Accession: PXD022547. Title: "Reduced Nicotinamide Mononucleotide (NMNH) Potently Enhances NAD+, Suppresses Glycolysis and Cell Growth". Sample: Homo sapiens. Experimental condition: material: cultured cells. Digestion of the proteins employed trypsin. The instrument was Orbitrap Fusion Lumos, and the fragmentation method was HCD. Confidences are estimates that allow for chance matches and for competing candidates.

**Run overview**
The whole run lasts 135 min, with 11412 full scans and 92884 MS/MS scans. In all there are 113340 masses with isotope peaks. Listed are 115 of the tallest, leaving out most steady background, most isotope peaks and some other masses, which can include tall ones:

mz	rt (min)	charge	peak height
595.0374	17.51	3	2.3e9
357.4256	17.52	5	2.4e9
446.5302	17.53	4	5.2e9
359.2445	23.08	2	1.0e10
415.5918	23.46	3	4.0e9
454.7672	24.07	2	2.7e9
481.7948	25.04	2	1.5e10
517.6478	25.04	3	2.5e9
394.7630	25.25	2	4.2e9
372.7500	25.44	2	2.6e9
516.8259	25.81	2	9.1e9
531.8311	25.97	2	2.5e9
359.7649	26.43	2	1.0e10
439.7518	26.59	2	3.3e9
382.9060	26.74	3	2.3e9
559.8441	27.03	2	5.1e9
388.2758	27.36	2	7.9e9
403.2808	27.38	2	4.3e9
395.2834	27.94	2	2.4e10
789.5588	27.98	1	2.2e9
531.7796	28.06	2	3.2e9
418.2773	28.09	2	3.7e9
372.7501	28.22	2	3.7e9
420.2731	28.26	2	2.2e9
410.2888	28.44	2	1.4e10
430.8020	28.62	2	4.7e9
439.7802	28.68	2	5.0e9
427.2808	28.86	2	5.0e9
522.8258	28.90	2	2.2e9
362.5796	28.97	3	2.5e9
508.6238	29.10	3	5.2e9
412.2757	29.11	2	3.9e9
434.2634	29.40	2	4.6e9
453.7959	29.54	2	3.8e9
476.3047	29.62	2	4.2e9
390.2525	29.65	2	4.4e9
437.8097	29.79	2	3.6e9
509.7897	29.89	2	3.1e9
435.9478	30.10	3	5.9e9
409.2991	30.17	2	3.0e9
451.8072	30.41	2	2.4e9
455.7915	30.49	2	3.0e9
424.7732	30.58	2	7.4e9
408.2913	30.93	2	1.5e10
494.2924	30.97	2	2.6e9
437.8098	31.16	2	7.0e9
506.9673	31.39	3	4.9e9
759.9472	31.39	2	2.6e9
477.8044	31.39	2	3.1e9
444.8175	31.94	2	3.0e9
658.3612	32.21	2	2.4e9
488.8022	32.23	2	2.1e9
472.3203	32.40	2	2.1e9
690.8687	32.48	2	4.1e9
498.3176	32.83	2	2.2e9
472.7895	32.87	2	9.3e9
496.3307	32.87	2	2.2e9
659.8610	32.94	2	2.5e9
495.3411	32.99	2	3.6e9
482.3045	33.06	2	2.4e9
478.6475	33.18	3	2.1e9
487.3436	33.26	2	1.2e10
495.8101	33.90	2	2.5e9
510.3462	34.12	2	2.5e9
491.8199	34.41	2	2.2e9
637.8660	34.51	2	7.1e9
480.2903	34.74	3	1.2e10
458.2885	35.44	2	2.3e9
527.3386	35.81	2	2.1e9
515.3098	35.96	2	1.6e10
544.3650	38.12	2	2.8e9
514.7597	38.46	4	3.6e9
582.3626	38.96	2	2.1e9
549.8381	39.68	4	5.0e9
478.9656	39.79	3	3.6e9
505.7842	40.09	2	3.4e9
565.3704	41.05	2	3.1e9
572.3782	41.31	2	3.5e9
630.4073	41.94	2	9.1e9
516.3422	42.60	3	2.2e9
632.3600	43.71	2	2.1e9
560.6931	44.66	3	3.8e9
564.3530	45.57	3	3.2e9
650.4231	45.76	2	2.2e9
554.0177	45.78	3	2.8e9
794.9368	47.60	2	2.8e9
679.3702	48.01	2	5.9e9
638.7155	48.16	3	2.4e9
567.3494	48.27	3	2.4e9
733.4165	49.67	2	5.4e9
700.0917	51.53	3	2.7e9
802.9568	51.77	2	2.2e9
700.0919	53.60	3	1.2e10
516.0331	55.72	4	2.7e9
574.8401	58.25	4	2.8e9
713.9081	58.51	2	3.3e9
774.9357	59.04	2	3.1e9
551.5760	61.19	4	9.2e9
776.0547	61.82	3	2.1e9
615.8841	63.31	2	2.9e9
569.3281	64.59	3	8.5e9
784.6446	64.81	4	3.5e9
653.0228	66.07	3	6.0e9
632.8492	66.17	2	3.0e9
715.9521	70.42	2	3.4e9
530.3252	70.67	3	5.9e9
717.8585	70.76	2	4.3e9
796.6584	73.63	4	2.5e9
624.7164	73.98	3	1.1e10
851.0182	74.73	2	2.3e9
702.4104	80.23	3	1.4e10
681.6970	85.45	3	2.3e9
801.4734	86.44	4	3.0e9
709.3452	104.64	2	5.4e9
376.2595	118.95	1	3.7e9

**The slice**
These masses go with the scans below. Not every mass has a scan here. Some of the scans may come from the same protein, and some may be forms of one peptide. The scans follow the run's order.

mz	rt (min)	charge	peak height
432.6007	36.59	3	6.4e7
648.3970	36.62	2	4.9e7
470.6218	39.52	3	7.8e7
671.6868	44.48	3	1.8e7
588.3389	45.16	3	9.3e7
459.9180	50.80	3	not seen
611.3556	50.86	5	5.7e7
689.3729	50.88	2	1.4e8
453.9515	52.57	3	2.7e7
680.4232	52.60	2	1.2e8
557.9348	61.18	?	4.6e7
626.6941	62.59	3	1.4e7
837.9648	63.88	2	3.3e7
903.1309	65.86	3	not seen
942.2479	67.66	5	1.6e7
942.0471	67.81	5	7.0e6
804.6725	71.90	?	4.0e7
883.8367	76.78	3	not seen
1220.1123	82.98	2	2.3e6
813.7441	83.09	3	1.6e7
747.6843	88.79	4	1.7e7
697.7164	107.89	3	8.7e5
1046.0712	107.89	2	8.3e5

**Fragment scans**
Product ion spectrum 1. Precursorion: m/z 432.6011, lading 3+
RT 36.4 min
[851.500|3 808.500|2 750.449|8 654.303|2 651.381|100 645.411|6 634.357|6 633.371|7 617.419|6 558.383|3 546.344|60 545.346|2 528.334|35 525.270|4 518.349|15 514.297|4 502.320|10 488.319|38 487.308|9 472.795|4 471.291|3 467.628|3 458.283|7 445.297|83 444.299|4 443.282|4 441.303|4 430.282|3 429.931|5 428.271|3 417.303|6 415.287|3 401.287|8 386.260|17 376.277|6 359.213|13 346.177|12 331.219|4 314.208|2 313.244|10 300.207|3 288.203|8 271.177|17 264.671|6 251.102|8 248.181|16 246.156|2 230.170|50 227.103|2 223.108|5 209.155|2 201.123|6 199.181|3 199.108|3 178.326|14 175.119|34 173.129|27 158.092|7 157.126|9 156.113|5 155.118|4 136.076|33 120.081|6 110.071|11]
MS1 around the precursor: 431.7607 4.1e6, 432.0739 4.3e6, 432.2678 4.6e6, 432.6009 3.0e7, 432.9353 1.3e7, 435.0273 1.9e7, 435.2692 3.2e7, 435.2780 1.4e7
Best match: SK(+229.16)TVYSILR
Assignment confidence: 0.99
Source protein: Eukaryotic translation initiation factor 2 subunit 1 (EIF2S1, P05198)
What each peak is:
  136.076 immonium Y
  158.092 y1-17
  173.129 TV-28 internal
  175.119 y1
  201.123 TV internal
  223.108 YS-28 internal
  230.170 intact tag
  251.102 YS internal
  264.671 b3-18^2
  271.177 y2-17
  288.203 y2
  314.208 b4-18^2
  401.287 y3
  417.303 a2
  428.271 b2-17
  445.297 b2
  471.291 y4-17
  488.319 y4
  518.349 a3
  528.334 b3-18
  546.344 b3
  558.383 K(+229.16)TV internal
  617.419 a4
  633.371 y5-18
  634.357 y5-17
  645.411 b4
  651.381 y5
  750.449 y6
  851.500 y7

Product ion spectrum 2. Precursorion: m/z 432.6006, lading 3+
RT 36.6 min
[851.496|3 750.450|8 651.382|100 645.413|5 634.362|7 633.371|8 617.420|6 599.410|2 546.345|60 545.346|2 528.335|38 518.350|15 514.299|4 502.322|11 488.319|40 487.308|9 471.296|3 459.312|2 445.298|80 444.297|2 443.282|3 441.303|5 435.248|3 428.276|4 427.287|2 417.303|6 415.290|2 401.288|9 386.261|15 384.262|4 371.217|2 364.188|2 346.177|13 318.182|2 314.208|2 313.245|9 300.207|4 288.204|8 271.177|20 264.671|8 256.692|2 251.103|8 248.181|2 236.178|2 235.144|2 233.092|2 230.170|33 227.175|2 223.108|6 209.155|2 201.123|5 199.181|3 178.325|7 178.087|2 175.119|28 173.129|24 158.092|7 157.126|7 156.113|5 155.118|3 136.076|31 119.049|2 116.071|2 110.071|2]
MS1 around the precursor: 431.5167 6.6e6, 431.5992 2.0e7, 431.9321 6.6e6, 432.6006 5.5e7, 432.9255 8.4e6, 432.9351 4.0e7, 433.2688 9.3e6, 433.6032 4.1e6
Same precursor as scan 1 and at about the same time. Shared peaks include scan 1's b4, y1, y2, y3, y4, y5, y6 and y7.
Best match: SK(+229.16)TVYSILR
Assignment confidence: 0.99
Source protein: Eukaryotic translation initiation factor 2 subunit 1 (EIF2S1, P05198)
What each peak is:
  136.076 immonium Y
  158.092 y1-17
  173.129 TV-28 internal
  175.119 y1
  199.181 IL-28 internal
  201.123 TV internal
  223.108 YS-28 internal
  227.175 IL internal
  230.170 intact tag
  233.092 YS-18 internal
  251.103 YS internal
  264.671 b3-18^2
  271.177 y2-17
  288.204 y2
  314.208 b4-18^2
  346.177 TVY-18 internal
  364.188 TVY internal
  384.262 y3-17
  401.288 y3
  417.303 a2
  427.287 b2-18
  441.303 K(+229.16)T-18 internal
  445.298 b2
  459.312 K(+229.16)T internal
  471.296 y4-17
  488.319 y4
  518.350 a3
  528.335 b3-18
  546.345 b3
  617.420 a4
  633.371 y5-18
  634.362 y5-17
  645.413 b4
  651.382 y5
  750.450 y6
  851.496 y7

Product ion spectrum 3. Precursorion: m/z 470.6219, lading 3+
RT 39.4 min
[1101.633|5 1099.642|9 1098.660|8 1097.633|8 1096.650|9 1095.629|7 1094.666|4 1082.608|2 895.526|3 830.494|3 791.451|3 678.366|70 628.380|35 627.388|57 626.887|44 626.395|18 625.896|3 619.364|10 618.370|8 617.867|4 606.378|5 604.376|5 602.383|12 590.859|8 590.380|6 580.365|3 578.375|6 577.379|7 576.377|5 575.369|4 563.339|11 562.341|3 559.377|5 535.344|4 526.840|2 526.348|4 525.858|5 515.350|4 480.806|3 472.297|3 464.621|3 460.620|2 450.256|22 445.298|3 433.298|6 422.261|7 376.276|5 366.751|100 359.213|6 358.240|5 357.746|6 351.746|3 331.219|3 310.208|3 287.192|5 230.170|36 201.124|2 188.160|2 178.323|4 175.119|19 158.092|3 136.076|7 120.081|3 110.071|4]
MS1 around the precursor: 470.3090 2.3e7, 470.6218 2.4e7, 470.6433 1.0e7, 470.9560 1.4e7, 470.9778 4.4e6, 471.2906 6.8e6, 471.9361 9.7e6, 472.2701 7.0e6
Best match: (+229.16)-GYIDLSK(+229.16)R
Assignment confidence: 0.99
Source protein: Eukaryotic translation initiation factor 2 subunit 1 (EIF2S1, P05198)
What each peak is:
  136.076 immonium Y
  158.092 y1-17
  175.119 y1
  201.124 LS internal
  230.170 intact tag
  287.192 b1
  310.208 y3^2
  357.746 y4-18^2
  358.240 y4-17^2
  366.751 y4^2
  422.261 a2
  445.298 SK(+229.16) internal
  450.256 b2
  464.621 p-18^3
  472.297 y6-17^2
  480.806 y6^2
  515.350 y2-17
  535.344 a3
  562.341 y7^2
  563.339 b3
  602.383 y3-17
  618.370 b7^2
  678.366 b4
  791.451 b5
  830.494 y5-17

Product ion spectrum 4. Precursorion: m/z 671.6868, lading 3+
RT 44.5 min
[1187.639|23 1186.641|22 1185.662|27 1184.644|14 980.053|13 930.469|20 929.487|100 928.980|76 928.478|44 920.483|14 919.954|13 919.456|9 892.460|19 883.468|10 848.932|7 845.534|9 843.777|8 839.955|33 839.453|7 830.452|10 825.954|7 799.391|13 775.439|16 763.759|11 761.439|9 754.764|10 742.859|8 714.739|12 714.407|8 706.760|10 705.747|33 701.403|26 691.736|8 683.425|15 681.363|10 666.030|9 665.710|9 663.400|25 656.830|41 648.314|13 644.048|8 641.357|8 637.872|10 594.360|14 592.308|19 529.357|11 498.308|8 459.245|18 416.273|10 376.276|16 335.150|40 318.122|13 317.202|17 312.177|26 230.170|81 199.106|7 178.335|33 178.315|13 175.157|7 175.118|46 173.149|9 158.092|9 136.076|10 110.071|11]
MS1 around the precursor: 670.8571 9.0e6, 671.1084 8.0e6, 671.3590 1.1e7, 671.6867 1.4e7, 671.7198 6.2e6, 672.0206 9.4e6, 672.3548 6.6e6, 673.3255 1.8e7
Best match: (+229.16)-SVLGDEK(+229.16)SQFEC(+57.02)R
Assignment confidence: 0.99
Source protein: Citron Rho-interacting kinase (CIT, O14578)
What each peak is:
  158.092 y1-17
  175.118 y1
  230.170 intact tag
  317.202 b1
  318.122 y2-17
  335.150 y2
  416.273 b2
  529.357 b3
  592.308 y7^2
  594.360 b7^2
  637.872 b8^2
  648.314 y8-17^2
  656.830 y8^2
  701.403 b5
  742.859 y10^2
  775.439 b10^2
  799.391 y11^2
  830.452 b6
  839.955 b11^2
  848.932 y12^2
  919.954 b12^2

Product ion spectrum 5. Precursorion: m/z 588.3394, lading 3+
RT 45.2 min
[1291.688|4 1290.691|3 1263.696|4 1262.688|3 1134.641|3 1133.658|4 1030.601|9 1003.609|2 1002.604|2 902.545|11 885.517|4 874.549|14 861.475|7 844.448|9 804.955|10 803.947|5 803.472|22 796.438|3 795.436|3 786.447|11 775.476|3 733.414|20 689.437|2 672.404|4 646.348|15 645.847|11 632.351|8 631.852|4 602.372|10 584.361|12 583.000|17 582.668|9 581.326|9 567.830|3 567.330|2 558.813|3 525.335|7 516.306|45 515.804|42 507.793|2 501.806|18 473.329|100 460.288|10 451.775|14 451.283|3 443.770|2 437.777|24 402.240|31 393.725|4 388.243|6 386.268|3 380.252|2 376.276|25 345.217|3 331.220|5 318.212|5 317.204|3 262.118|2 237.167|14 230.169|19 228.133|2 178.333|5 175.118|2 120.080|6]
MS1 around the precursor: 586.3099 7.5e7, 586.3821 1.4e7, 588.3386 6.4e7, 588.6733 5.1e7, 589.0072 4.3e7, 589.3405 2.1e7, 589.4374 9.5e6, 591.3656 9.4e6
Best match: (+229.16)-RGVFNVQMEPK(+229.16)
Assignment confidence: 0.99
Source protein: Eukaryotic translation initiation factor 2 subunit 1 (EIF2S1, P05198)
What each peak is:
  120.080 immonium F
  228.133 VQ internal
  230.169 intact tag
  237.167 y2^2
  262.118 FN internal
  345.217 b4^2
  376.276 y1
  386.268 b1
  393.725 b5-17^2
  402.240 b5^2
  451.775 b6^2
  473.329 y2
  515.804 b7^2
  516.306 b7^2 iso1
  525.335 b3-17
  581.326 b8^2
  582.668 p-17^3
  583.000 p-17^3 iso1
  584.361 y3-18
  602.372 y3
  645.847 b9^2
  646.348 b9^2 iso1
  672.404 b4-17
  689.437 b4
  733.414 y4
  775.476 a5
  786.447 b5-17
  803.472 b5
  844.448 y5-17
  861.475 y5
  874.549 a6
  885.517 b6-17
  902.545 b6
  1002.604 a7
  1003.609 a7 iso1
  1030.601 b7
  1262.688 a9
  1263.696 a9 iso1
  1290.691 b9
  1291.688 b9 iso1

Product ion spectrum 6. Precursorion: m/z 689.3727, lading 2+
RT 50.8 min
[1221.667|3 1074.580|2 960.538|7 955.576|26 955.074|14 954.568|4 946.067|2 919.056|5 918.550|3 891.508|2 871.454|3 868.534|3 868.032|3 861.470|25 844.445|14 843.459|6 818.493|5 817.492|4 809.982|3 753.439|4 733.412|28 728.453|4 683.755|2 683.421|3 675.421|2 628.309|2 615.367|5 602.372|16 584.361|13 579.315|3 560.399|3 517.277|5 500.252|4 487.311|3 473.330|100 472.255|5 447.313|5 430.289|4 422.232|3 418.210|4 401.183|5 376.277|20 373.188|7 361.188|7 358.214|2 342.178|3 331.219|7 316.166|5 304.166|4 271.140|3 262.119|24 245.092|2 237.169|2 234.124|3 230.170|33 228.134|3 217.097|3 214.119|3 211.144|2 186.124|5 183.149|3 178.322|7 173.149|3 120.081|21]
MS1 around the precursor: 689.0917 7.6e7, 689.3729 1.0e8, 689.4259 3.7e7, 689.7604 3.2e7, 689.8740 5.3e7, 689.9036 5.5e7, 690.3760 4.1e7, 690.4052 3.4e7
Compared with scan 5, this peptide measures about 385.27 Da lighter. The peaks in common include scan 5's y1, y2, y3, y4 and y5. Moved by the same mass: that scan's b4 to 304.166 (b3 here), b5 to 418.210 (b4 here), b6 to 517.277 (b5 here).
Best match: GVFNVQMEPK(+229.16)
Assignment confidence: 0.99
Source protein: Eukaryotic translation initiation factor 2 subunit 1 (EIF2S1, P05198)
What each peak is:
  120.081 immonium F
  186.124 NV-28 internal
  214.119 NV internal
  228.134 VQ internal
  230.170 intact tag
  234.124 FN-28 internal
  262.119 FN internal
  304.166 b3
  342.178 NVQ internal
  361.188 VFN internal
  376.277 y1
  401.183 b4-17
  418.210 b4
  422.232 y5-18^2
  472.255 y6-17^2
  473.330 y2
  500.252 b5-17
  517.277 b5
  584.361 y3-18
  602.372 y3
  628.309 b6-17
  733.412 y4
  843.459 y5-18
  844.445 y5-17
  861.470 y5
  960.538 y6
  1074.580 y7

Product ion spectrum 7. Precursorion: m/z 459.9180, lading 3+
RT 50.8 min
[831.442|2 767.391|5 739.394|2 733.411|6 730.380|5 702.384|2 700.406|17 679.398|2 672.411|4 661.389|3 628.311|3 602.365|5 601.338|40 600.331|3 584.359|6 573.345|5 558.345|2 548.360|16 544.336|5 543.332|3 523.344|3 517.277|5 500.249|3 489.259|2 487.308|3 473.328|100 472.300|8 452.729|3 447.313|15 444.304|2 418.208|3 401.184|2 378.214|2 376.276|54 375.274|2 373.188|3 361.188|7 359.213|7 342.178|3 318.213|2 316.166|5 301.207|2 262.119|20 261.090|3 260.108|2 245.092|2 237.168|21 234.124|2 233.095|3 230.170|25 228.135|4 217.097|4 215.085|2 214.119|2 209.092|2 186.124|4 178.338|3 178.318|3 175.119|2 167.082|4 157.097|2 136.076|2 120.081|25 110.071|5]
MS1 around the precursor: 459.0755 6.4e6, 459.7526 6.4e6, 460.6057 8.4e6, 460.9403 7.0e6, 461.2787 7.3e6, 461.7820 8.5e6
Same neutral mass as scan 6, at another charge and at about the same time. Recurring here: scan 6's b4, b5, y1, y2 and y4.
Best match: GVFNVQMEPK(+229.16)
Assignment confidence: 0.99
Source protein: Eukaryotic translation initiation factor 2 subunit 1 (EIF2S1, P05198)
What each peak is:
  120.081 immonium F
  157.097 b2
  186.124 NV-28 internal
  214.119 NV internal
  228.135 VQ internal
  230.170 intact tag
  233.095 ME-28 internal
  234.124 FN-28 internal
  237.168 y2^2
  260.108 QM internal
  261.090 ME internal
  262.119 FN internal
  342.178 NVQ internal
  361.188 VFN internal
  376.276 y1
  401.184 b4-17
  418.208 b4
  473.328 y2
  500.249 b5-17
  517.277 b5
  584.359 y3-18
  628.311 b6-17
  733.411 y4

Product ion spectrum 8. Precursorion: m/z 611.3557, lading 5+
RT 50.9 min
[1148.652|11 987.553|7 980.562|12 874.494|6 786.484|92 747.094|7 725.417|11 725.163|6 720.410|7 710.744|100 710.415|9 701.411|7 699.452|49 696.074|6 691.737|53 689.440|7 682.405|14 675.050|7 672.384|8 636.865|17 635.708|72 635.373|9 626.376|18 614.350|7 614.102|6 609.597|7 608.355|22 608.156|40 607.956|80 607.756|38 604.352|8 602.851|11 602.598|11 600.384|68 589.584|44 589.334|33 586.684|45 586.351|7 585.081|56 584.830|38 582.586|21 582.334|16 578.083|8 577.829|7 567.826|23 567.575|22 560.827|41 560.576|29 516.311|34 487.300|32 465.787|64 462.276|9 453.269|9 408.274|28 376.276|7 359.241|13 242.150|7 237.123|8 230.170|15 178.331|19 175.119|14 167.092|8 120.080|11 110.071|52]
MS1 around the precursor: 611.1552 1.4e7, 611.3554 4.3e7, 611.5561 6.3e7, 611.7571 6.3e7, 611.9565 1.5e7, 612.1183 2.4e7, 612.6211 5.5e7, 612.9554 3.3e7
Best match: (+229.16)-K(+229.16)LDDTPSGAGK(+229.16)FPAGHSVIQLAR
Assignment confidence: 0.99
Source protein: Chromobox protein homolog 8 (CBX8, Q9HC52)
What each peak is:
  110.071 immonium H
  120.080 immonium F
  175.119 y1
  230.170 intact tag
  242.150 IQ internal
  359.241 y3
  408.274 b3^2
  453.269 y8-18^2
  462.276 y8^2
  465.787 b4^2
  487.300 y4
  516.311 b5^2
  586.684 b11^3
  600.384 y5
  607.756 p-18^5
  607.956 p-17^5
  608.156 p-17^5 iso1
  608.355 b7^2
  635.708 b12^3
  636.865 b8^2
  672.384 b9^2
  691.737 b14^3
  699.452 y6
  710.744 b15^3
  786.484 y7
  980.562 y9
  1148.652 y11

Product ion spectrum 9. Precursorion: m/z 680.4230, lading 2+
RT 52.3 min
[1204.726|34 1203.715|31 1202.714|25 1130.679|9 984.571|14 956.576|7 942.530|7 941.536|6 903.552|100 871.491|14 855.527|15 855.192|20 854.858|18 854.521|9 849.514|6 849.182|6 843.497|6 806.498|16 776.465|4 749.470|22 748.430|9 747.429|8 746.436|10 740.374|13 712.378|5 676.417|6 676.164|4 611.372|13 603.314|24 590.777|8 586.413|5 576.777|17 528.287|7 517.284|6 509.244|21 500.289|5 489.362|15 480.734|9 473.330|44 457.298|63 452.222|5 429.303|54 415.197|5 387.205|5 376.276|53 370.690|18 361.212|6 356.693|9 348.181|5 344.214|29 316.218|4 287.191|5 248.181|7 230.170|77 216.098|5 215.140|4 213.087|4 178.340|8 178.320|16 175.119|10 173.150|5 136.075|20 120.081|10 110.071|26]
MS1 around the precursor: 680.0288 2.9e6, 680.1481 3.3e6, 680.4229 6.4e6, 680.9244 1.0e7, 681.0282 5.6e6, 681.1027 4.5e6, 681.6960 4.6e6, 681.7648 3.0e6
Best match: (+229.16)-GGLPGPYIK(+229.16)
Assignment confidence: 0.99
Source protein: Inosine triphosphate pyrophosphatase (ITPA, Q9BY32)
What each peak is:
  136.075 immonium Y
  230.170 intact tag
  287.191 b1
  316.218 a2
  344.214 b2
  376.276 y1
  415.197 PGPY internal
  429.303 a3
  457.298 b3
  489.362 y2
  611.372 b5
  749.470 y4
  806.498 y5
  843.497 a7
  871.491 b7
  903.552 y6
  956.576 a8
  984.571 b8

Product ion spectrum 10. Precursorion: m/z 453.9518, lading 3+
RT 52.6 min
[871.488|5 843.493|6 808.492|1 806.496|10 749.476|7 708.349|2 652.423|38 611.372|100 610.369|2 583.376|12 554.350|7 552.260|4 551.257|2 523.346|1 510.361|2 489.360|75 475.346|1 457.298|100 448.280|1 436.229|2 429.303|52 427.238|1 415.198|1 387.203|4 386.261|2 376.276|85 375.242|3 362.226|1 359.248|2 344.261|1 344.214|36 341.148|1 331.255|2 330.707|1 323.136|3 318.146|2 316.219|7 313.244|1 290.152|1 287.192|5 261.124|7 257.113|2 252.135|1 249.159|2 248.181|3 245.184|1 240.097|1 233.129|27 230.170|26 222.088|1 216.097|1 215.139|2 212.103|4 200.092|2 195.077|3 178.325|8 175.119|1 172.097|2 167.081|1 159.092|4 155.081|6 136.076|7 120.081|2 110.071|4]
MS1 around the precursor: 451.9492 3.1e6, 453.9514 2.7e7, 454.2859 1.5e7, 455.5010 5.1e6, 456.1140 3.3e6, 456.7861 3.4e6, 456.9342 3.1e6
Same neutral mass as scan 9, at another charge and at about the same time. The peaks in common include scan 9's b2, b3, b5, b7, y1, y2, y4 and y5.
Best match: (+229.16)-GGLPGPYIK(+229.16)
Assignment confidence: 0.99
Source protein: Inosine triphosphate pyrophosphatase (ITPA, Q9BY32)
What each peak is:
  136.076 immonium Y
  155.081 PG internal
  230.170 intact tag
  233.129 PY-28 internal
  245.184 y2^2
  252.135 PGP internal
  261.124 PY internal
  287.192 b1
  316.219 a2
  318.146 GPY internal
  344.214 b2
  359.248 y1-17
  375.242 y4^2
  376.276 y1
  415.198 PGPY internal
  429.303 a3
  448.280 p-17^3
  457.298 b3
  489.360 y2
  554.350 b4
  583.376 a5
  611.372 b5
  652.423 y3
  749.476 y4
  806.496 y5
  843.493 a7
  871.488 b7

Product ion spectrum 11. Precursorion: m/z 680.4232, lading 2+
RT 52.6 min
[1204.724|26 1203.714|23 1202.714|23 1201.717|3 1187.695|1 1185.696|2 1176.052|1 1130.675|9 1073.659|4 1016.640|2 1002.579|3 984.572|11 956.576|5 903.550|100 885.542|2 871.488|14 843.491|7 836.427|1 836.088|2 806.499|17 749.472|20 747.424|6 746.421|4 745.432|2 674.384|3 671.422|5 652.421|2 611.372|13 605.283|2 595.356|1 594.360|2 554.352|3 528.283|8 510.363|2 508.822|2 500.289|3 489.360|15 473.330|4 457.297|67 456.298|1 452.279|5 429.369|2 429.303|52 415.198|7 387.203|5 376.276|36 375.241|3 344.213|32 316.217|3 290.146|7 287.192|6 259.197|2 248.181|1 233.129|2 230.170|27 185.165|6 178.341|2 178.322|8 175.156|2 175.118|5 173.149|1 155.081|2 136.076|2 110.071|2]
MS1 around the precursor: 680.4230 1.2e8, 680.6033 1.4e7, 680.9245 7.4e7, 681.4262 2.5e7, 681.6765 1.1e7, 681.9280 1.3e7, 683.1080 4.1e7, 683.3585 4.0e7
Same precursor as scan 9 and at about the same time. Recurring here: scan 9's b5, b7, b8, y1, y2, y4, y5 and y6.
Best match: (+229.16)-GGLPGPYIK(+229.16)
Assignment confidence: 0.99
Source protein: Inosine triphosphate pyrophosphatase (ITPA, Q9BY32)
What each peak is:
  136.076 immonium Y
  155.081 PG internal
  230.170 intact tag
  259.197 a1
  287.192 b1
  316.217 a2
  344.213 b2
  375.241 y4^2
  376.276 y1
  415.198 PGPY internal
  429.303 a3
  452.279 y6^2
  457.297 b3
  489.360 y2
  508.822 y7^2
  528.283 PGPYI internal
  554.352 b4
  611.372 b5
  652.421 y3
  671.422 p-18^2
  749.472 y4
  806.499 y5
  843.491 a7
  871.488 b7
  903.550 y6
  956.576 a8
  984.572 b8
  1016.640 y7
  1073.659 y8

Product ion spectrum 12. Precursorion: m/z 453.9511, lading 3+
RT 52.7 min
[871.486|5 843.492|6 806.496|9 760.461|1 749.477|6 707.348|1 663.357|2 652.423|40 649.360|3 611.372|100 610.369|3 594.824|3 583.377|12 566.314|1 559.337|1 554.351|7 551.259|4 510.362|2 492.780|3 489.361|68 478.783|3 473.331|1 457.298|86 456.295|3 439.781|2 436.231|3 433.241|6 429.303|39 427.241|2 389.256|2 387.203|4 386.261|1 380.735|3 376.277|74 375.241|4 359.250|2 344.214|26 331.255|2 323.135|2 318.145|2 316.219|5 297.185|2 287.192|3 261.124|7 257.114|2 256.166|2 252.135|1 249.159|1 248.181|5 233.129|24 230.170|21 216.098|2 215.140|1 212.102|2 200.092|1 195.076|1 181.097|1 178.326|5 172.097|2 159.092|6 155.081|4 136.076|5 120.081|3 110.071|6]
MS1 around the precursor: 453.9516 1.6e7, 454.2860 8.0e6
The same neutral mass as scan 9, in a different charge state and at about the same time. The peaks in common include scan 9's b2, b3, b5, b7, y1, y2, y4 and y5.
Best match: (+229.16)-GGLPGPYIK(+229.16)
Assignment confidence: 0.99
Source protein: Inosine triphosphate pyrophosphatase (ITPA, Q9BY32)
What each peak is:
  136.076 immonium Y
  155.081 PG internal
  230.170 intact tag
  233.129 PY-28 internal
  252.135 PGP internal
  261.124 PY internal
  287.192 b1
  316.219 a2
  318.145 GPY internal
  344.214 b2
  359.250 y1-17
  375.241 y4^2
  376.277 y1
  429.303 a3
  457.298 b3
  489.361 y2
  554.351 b4
  583.377 a5
  611.372 b5
  652.423 y3
  749.477 y4
  806.496 y5
  843.492 a7
  871.486 b7

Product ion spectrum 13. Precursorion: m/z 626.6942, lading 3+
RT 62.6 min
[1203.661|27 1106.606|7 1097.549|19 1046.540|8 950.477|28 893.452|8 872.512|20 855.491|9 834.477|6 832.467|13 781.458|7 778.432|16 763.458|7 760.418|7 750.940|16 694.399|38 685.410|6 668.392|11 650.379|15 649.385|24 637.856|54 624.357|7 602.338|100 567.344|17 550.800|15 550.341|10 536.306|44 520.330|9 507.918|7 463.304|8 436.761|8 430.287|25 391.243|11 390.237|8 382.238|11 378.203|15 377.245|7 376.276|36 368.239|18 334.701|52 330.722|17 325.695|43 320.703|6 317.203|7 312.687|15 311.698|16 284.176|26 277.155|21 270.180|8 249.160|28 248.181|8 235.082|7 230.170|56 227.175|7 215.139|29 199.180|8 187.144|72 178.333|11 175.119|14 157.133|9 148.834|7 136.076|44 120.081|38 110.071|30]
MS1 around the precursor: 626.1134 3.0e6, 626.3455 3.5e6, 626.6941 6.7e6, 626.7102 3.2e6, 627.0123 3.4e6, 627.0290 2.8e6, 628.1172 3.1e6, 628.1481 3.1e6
Best match: TLYLLAPSFPDK(+229.16)QR
Assignment confidence: 0.99
Source protein: Citron Rho-interacting kinase (CIT, O14578)
What each peak is:
  120.081 immonium F
  136.076 immonium Y
  175.119 y1
  187.144 a2
  199.180 LL-28 internal
  215.139 b2
  227.175 LL internal
  230.170 intact tag
  249.160 LY-28 internal
  277.155 LY internal
  330.722 y3^2
  378.203 b3
  390.237 LYL internal
  436.761 y5^2
  602.338 y8^2
  637.856 y9^2
  694.399 y10^2
  750.940 y11^2
  832.467 y12^2
  855.491 y5-17
  872.512 y5
  1106.606 y7
  1203.661 y8

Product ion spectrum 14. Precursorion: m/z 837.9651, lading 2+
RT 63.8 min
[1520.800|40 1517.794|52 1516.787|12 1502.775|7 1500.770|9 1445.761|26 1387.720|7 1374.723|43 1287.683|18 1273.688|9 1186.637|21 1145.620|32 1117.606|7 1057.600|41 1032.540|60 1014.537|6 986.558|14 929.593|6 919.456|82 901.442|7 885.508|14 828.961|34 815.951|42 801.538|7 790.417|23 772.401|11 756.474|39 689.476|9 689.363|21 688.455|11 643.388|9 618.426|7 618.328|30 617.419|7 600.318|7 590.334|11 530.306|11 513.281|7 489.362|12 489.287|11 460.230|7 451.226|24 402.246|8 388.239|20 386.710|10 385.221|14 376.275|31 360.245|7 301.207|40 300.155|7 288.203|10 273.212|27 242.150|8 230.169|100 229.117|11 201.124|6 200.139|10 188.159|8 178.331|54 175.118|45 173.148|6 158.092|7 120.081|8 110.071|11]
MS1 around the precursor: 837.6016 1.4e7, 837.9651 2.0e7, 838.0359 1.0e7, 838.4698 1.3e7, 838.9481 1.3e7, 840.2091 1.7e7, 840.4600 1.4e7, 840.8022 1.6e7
Best match: (+229.16)-ASTEATELLQNIR
Assignment confidence: 0.99
Source protein: Citron Rho-interacting kinase (CIT, O14578)
What each peak is:
  158.092 y1-17
  175.118 y1
  230.169 intact tag
  242.150 LQ internal
  273.212 a1
  288.203 y2
  301.207 b1
  360.245 a2
  385.221 y3-17
  388.239 b2
  402.246 y3
  489.287 b3
  513.281 y4-17
  530.306 y4
  590.334 a4
  600.318 b4-18
  618.328 b4
  643.388 y5
  689.363 b5
  756.474 y6
  772.401 b6-18
  790.417 b6
  828.961 p-18^2
  885.508 y7
  901.442 b7-18
  919.456 b7
  986.558 y8
  1014.537 b8-18
  1032.540 b8
  1057.600 y9
  1145.620 b9
  1186.637 y10
  1273.688 b10
  1287.683 y11
  1374.723 y12
  1387.720 b11

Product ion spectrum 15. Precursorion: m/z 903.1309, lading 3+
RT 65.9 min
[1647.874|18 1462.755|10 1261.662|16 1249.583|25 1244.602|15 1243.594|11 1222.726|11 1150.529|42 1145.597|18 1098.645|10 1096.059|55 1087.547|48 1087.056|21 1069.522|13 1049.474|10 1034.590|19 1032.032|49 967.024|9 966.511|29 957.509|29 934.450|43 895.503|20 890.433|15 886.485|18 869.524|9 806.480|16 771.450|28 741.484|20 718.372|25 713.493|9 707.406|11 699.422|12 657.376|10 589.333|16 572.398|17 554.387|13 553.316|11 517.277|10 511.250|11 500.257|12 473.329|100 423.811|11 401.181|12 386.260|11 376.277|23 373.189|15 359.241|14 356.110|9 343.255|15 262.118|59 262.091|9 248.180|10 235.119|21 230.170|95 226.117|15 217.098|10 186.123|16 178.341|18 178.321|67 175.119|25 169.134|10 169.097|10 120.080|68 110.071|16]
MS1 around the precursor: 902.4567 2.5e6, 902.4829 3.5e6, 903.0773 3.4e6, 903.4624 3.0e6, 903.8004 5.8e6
Best match: GVFNVQMEPK(+229.16)VVTDTDETELAR
Assignment confidence: 0.99
Source protein: Eukaryotic translation initiation factor 2 subunit 1 (EIF2S1, P05198)
What each peak is:
  120.080 immonium F
  175.119 y1
  230.170 intact tag
  359.241 y3
  401.181 b4-17
  500.257 b5-17
  517.277 b5
  554.387 PK(+229.16)V internal
  589.333 y5
  718.372 y6
  869.524 PK(+229.16)VVTD internal
  934.450 y8
  957.509 y15-18^2
  966.511 y15^2
  1032.032 y16^2
  1049.474 y9
  1087.056 y17-18^2
  1087.547 y17-17^2
  1096.059 y17^2
  1145.597 y18^2
  1150.529 y10
  1249.583 y11

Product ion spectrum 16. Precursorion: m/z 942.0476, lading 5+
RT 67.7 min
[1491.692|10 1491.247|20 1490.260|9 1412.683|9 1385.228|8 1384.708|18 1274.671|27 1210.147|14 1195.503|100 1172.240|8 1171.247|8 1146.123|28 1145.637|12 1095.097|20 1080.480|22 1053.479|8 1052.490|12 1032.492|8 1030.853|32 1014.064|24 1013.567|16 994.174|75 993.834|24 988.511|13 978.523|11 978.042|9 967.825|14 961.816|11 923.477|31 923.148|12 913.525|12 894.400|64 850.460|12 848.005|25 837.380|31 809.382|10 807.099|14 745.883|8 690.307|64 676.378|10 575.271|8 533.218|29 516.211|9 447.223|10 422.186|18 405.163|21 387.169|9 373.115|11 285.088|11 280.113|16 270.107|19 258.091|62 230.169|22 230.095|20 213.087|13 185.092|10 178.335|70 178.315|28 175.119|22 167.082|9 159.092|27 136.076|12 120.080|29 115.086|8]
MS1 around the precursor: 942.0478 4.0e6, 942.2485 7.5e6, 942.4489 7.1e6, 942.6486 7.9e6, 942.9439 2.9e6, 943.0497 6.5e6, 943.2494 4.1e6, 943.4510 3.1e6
Best match: (+229.16)-GC(+57.02)QDFGWDPC(+57.02)FQPDGYEQTYAEMPK(+229.16)AEK(+229.16)NAVSHR
Assignment confidence: 0.90
Source protein: Inosine triphosphate pyrophosphatase (ITPA, Q9BY32)
What each peak is:
  120.080 immonium F
  136.076 immonium Y
  159.092 immonium W
  175.119 y1
  230.169 intact tag
  270.107 PDG internal
  373.115 DPC(+57.02) internal
  447.223 b2
  533.218 PC(+57.02)FQ internal
  690.307 b4
  809.382 a5
  837.380 b5
  848.005 y11^2
  894.400 b6
  913.525 y12^2
  923.148 y20^3
  923.477 y20^3 iso1
  978.042 y13^2
  993.834 y22^3
  994.174 y22^3 iso1
  1013.567 y14^2
  1014.064 y14^2 iso1
  1080.480 b7
  1095.097 y15^2
  1145.637 y16^2
  1171.247 y26^3
  1195.503 b8
  1490.260 y22^2

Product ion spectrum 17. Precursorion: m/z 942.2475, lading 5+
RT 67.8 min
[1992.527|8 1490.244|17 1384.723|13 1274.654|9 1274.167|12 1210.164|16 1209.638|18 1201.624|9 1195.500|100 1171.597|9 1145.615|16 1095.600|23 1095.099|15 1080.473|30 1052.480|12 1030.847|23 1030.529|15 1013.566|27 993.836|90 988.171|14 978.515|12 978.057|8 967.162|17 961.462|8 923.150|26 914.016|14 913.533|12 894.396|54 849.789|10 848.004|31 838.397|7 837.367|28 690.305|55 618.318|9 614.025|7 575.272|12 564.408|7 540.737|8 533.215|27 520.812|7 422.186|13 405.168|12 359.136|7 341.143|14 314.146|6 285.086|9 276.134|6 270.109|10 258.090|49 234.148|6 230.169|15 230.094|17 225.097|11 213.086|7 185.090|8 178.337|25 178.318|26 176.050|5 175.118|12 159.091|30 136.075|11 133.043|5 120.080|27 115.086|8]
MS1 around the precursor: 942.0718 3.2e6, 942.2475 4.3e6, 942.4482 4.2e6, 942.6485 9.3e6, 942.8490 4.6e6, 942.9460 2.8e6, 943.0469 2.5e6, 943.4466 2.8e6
Best match: (+229.16)-GC(+57.02)QDFGWDPC(+57.02)FQPDGYEQTYAEMPK(+229.16)AEK(+229.16)NAVSHR as its M+1 isotope
Assignment confidence: 0.98
Source protein: Inosine triphosphate pyrophosphatase (ITPA, Q9BY32)
What each peak is:
  120.080 immonium F
  133.043 immonium C(cam)
  136.075 immonium Y
  159.091 immonium W
  175.118 y1
  185.090 DP-28 internal
  213.086 DP internal
  225.097 SH internal
  230.094 PC(+57.02)-28 internal
  230.169 intact tag
  258.090 PC(+57.02) internal
  270.109 PDG internal
  276.134 FQ internal
  341.143 QPD internal
  359.136 GWD internal
  520.812 y7^2
  533.215 PC(+57.02)FQ internal
  575.272 b3
  690.305 b4
  837.367 b5
  848.004 y11^2
  849.789 y18^3
  894.396 b6
  913.533 y12^2
  923.150 y20^3
  978.057 y13^2
  993.836 y22^3
  1013.566 y14^2
  1052.480 a7
  1080.473 b7
  1095.099 y15^2
  1095.600 y15^2 iso1
  1145.615 y16^2
  1195.500 b8
  1209.638 y17^2
  1274.167 y18^2
  1490.244 y22^2

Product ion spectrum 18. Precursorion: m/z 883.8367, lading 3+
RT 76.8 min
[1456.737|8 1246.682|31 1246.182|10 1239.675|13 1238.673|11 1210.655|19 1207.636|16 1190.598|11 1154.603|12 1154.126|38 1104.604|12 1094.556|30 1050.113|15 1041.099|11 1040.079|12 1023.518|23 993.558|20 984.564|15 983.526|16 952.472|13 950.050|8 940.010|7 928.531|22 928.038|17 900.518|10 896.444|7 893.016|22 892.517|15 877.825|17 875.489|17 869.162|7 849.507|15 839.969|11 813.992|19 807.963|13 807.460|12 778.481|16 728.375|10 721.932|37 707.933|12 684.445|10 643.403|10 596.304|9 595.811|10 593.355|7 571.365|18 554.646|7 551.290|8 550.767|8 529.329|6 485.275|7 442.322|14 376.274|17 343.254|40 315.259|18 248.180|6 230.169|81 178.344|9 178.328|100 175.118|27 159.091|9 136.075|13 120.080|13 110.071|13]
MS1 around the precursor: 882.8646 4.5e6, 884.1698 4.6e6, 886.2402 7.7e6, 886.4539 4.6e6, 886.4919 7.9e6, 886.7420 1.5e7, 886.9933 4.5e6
Best match: (+229.16)-IVELSEANK(+229.16)LAANSSLFTQR
Assignment confidence: 0.99
Source protein: Citron Rho-interacting kinase (CIT, O14578)
What each peak is:
  120.080 immonium F
  175.118 y1
  230.169 intact tag
  315.259 a1
  343.254 b1
  442.322 b2
  551.290 y4
  571.365 b3
  595.811 y11-17^2
  684.445 b4
  721.932 b9^2
  778.481 b10^2
  813.992 b11^2
  839.969 y13^2
  849.507 b12^2
  875.489 y14^2
  877.825 p-18^3
  900.518 b6
  940.010 y15^2
  950.050 b14^2
  952.472 y8
  983.526 y16^2
  984.564 b15-18^2
  993.558 b15^2
  1023.518 y9
  1040.079 y17^2
  1041.099 b16-18^2
  1050.113 b16^2
  1094.556 y10
  1104.604 y18^2
  1154.126 y19^2
  1190.598 y11-17
  1207.636 y11

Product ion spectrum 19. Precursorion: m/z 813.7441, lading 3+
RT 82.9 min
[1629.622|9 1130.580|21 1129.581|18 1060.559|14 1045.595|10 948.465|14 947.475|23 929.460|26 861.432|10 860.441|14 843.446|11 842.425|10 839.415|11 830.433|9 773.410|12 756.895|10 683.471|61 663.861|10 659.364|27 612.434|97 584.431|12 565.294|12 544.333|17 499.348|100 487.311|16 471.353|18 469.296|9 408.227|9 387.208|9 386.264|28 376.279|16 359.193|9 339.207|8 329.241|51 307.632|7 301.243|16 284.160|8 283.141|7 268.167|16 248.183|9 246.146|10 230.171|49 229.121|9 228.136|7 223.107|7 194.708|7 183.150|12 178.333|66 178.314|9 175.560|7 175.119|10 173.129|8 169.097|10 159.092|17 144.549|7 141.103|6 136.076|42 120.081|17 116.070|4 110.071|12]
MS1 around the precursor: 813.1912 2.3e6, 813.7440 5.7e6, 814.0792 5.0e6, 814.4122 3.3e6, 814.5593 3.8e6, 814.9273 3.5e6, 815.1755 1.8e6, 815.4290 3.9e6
Best match: (+229.16)-VSAGN(+0.98)GGSSLSYTNPAVAATSANL
Assignment confidence: 0.90
Source protein: Mucin-1 (MUC1, P15941)
What each peak is:
  136.076 immonium Y
  228.136 y2-18
  229.121 y2-17
  230.171 intact tag
  246.146 y2
  268.167 PAV internal
  283.141 NPA internal
  301.243 a1
  329.241 b1
  339.207 PAVA internal
  469.296 b3-18
  487.311 b3
  544.333 b4
  659.364 b5
  773.410 b7
  842.425 b8-18
  860.441 b8
  929.460 b9-18
  947.475 b9
  1060.559 b10
  1129.581 y12
  1130.580 b11-17

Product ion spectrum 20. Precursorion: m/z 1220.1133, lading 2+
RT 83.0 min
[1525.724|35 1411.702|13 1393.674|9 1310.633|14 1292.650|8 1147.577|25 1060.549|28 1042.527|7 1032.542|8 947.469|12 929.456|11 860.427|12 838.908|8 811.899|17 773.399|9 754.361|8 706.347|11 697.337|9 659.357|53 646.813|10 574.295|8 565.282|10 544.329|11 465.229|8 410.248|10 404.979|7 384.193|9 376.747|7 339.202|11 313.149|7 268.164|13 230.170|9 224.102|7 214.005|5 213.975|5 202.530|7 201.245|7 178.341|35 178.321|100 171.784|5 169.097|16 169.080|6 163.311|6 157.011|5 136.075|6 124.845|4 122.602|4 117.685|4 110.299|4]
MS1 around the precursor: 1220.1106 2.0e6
Same neutral mass as scan 19, in a different charge state and at about the same time. Shared peaks include scan 19's b4, b5, b7, b8, b9 and b10.
Best match: (+229.16)-VSAGN(+0.98)GGSSLSYTNPAVAATSANL
Assignment confidence: 0.90
Source protein: Mucin-1 (MUC1, P15941)
What each peak is:
  136.075 immonium Y
  230.170 intact tag
  268.164 PAV internal
  313.149 TNP internal
  339.202 PAVA internal
  544.329 b4
  659.357 b5
  773.399 b7
  860.427 b8
  929.456 b9-18
  947.469 b9
  1042.527 b10-18
  1060.549 b10
  1147.577 b11
  1292.650 y13
  1310.633 b12
  1393.674 b13-18
  1411.702 b13
  1525.724 b14

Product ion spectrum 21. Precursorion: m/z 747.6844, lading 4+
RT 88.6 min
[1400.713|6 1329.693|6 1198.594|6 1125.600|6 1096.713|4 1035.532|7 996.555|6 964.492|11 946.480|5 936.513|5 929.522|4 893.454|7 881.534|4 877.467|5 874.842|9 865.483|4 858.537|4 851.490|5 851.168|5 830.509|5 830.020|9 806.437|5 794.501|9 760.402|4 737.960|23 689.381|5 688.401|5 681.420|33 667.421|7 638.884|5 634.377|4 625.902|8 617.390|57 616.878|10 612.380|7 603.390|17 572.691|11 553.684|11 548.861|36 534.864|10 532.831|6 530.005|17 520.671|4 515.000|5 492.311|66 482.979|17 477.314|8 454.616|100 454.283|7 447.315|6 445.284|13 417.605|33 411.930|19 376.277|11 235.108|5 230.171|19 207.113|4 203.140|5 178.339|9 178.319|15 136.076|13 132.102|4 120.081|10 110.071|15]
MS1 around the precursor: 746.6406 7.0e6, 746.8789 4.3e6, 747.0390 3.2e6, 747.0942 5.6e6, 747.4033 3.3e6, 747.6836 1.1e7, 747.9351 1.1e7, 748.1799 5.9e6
Best match: (+229.16)-LK(+229.16)PEGLHQLLAGFEDK(+229.16)SAYAL
Assignment confidence: 0.99
Source protein: Inosine triphosphate pyrophosphatase (ITPA, Q9BY32)
What each peak is:
  110.071 immonium H
  120.081 immonium F
  132.102 y1
  136.076 immonium Y
  203.140 y2
  207.113 AY-28 internal
  230.171 intact tag
  235.108 AY internal
  411.930 b7^3
  454.616 b8^3
  492.311 b5^2
  530.005 b10^3
  548.861 b6^2
  553.684 b11^3
  572.691 b12^3
  617.390 b7^2
  681.420 b8^2
  737.960 b9^2
  794.501 b10^2
  830.020 b11^2
  851.168 b17^3
  858.537 b12^2
  874.842 b18^3
  881.534 y6
  996.555 y7
  1096.713 b6
  1125.600 y8
  1329.693 y10
  1400.713 y11

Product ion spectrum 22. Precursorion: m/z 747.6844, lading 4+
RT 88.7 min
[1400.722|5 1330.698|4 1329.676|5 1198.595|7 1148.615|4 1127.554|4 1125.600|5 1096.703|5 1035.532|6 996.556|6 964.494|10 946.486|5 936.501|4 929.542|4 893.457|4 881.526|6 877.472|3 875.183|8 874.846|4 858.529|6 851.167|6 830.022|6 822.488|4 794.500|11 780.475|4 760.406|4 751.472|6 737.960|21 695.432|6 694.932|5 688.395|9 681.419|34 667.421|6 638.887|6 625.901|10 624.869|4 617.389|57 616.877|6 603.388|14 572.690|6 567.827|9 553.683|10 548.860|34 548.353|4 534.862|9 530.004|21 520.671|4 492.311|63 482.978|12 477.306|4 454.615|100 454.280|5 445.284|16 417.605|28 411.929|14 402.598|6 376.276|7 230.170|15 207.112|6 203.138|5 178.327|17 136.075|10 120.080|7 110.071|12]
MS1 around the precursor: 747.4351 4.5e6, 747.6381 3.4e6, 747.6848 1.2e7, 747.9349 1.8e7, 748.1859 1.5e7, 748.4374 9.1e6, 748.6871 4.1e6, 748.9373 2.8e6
Same precursor as scan 21 and at about the same time. Shared peaks include scan 21's b17^3, b18^3, y2, y6, y7, y8, y10 and y11.
Best match: (+229.16)-LK(+229.16)PEGLHQLLAGFEDK(+229.16)SAYAL
Assignment confidence: 0.99
Source protein: Inosine triphosphate pyrophosphatase (ITPA, Q9BY32)
What each peak is:
  110.071 immonium H
  120.080 immonium F
  136.075 immonium Y
  203.138 y2
  230.170 intact tag
  411.929 b7^3
  454.615 b8^3
  530.004 b10^3
  548.860 b6^2
  553.683 b11^3
  572.690 b12^3
  617.389 b7^2
  681.419 b8^2
  737.960 b9^2
  794.500 b10^2
  830.022 b11^2
  851.167 b17^3
  858.529 b12^2
  874.846 b18^3
  875.183 b18^3 iso1
  881.526 y6
  996.556 y7
  1096.703 b6
  1125.600 y8
  1329.676 y10
  1400.722 y11

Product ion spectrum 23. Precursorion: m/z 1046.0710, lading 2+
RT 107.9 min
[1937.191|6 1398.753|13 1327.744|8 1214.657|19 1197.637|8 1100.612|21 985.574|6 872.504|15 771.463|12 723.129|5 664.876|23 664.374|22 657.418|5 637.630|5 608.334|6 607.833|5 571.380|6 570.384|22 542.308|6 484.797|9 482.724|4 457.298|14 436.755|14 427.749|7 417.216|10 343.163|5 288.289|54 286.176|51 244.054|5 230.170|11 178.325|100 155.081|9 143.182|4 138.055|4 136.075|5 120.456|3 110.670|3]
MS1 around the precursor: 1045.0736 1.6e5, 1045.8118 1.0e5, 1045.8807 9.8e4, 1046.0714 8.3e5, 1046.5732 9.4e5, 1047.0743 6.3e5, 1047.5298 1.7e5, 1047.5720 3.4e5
Best match: (+229.16)-QVLSNTLDNIAYIMPGL
Assignment confidence: 0.99
Source protein: HMG domain-containing protein 4 (HMGXB4, Q9UGU5)
What each peak is:
  136.075 immonium Y
  155.081 PG internal
  230.170 intact tag
  286.176 y3
  343.163 LDN internal
  417.216 y4
  457.298 b2
  570.384 b3
  657.418 b4
  771.463 b5
  872.504 b6
  985.574 b7
  1100.612 b8
  1197.637 b9-17
  1214.657 b9
  1327.744 b10

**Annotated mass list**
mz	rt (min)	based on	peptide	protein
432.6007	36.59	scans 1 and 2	SK(+229.16)TVYSILR	EIF2S1
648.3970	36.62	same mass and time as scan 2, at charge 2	SK(+229.16)TVYSILR	EIF2S1
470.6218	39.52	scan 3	(+229.16)-GYIDLSK(+229.16)R	EIF2S1
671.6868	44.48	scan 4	(+229.16)-SVLGDEK(+229.16)SQFEC(+57.02)R	CIT
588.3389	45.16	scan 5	(+229.16)-RGVFNVQMEPK(+229.16)	EIF2S1
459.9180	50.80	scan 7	GVFNVQMEPK(+229.16)	EIF2S1
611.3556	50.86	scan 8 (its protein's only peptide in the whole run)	(+229.16)-K(+229.16)LDDTPSGAGK(+229.16)FPAGHSVIQLAR	CBX8 (rests on one peptide)
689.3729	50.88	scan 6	GVFNVQMEPK(+229.16)	EIF2S1
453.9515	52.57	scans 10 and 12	(+229.16)-GGLPGPYIK(+229.16)	ITPA
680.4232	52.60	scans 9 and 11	(+229.16)-GGLPGPYIK(+229.16)	ITPA
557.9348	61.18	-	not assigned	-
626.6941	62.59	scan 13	TLYLLAPSFPDK(+229.16)QR	CIT
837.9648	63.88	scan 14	(+229.16)-ASTEATELLQNIR	CIT
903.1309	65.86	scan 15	GVFNVQMEPK(+229.16)VVTDTDETELAR	EIF2S1
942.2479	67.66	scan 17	(+229.16)-GC(+57.02)QDFGWDPC(+57.02)FQPDGYEQTYAEMPK(+229.16)AEK(+229.16)NAVSHR as its M+1 isotope	ITPA
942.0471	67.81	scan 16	(+229.16)-GC(+57.02)QDFGWDPC(+57.02)FQPDGYEQTYAEMPK(+229.16)AEK(+229.16)NAVSHR	ITPA
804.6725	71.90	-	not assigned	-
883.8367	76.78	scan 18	(+229.16)-IVELSEANK(+229.16)LAANSSLFTQR	CIT
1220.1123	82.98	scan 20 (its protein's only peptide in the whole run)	(+229.16)-VSAGN(+0.98)GGSSLSYTNPAVAATSANL	MUC1 (rests on one peptide)
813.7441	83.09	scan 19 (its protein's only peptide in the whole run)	(+229.16)-VSAGN(+0.98)GGSSLSYTNPAVAATSANL	MUC1 (rests on one peptide)
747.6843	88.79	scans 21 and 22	(+229.16)-LK(+229.16)PEGLHQLLAGFEDK(+229.16)SAYAL	ITPA
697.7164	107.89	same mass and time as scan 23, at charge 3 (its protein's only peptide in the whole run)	(+229.16)-QVLSNTLDNIAYIMPGL	HMGXB4 (rests on one peptide)
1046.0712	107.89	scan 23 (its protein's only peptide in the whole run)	(+229.16)-QVLSNTLDNIAYIMPGL	HMGXB4 (rests on one peptide)

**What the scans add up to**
- Scans 1, 2, 3, 5, 6, 7 and 15: 5 peptides of Eukaryotic translation initiation factor 2 subunit 1 (EIF2S1, P05198). These scans cover residues 81-88, 105-113 and 266-288 of its 315 residues.
- Scans 4, 13, 14 and 18: 4 peptides of Citron Rho-interacting kinase (CIT, O14578). These scans cover residues 651-663, 781-800, 1048-1060 and 1540-1553 of its 2027 residues.
- Scans 9, 10, 11, 12, 16, 17, 21 and 22: 3 peptides of Inosine triphosphate pyrophosphatase (ITPA, Q9BY32). These scans cover residues 81-89, 95-115 and 145-178 of its 194 residues.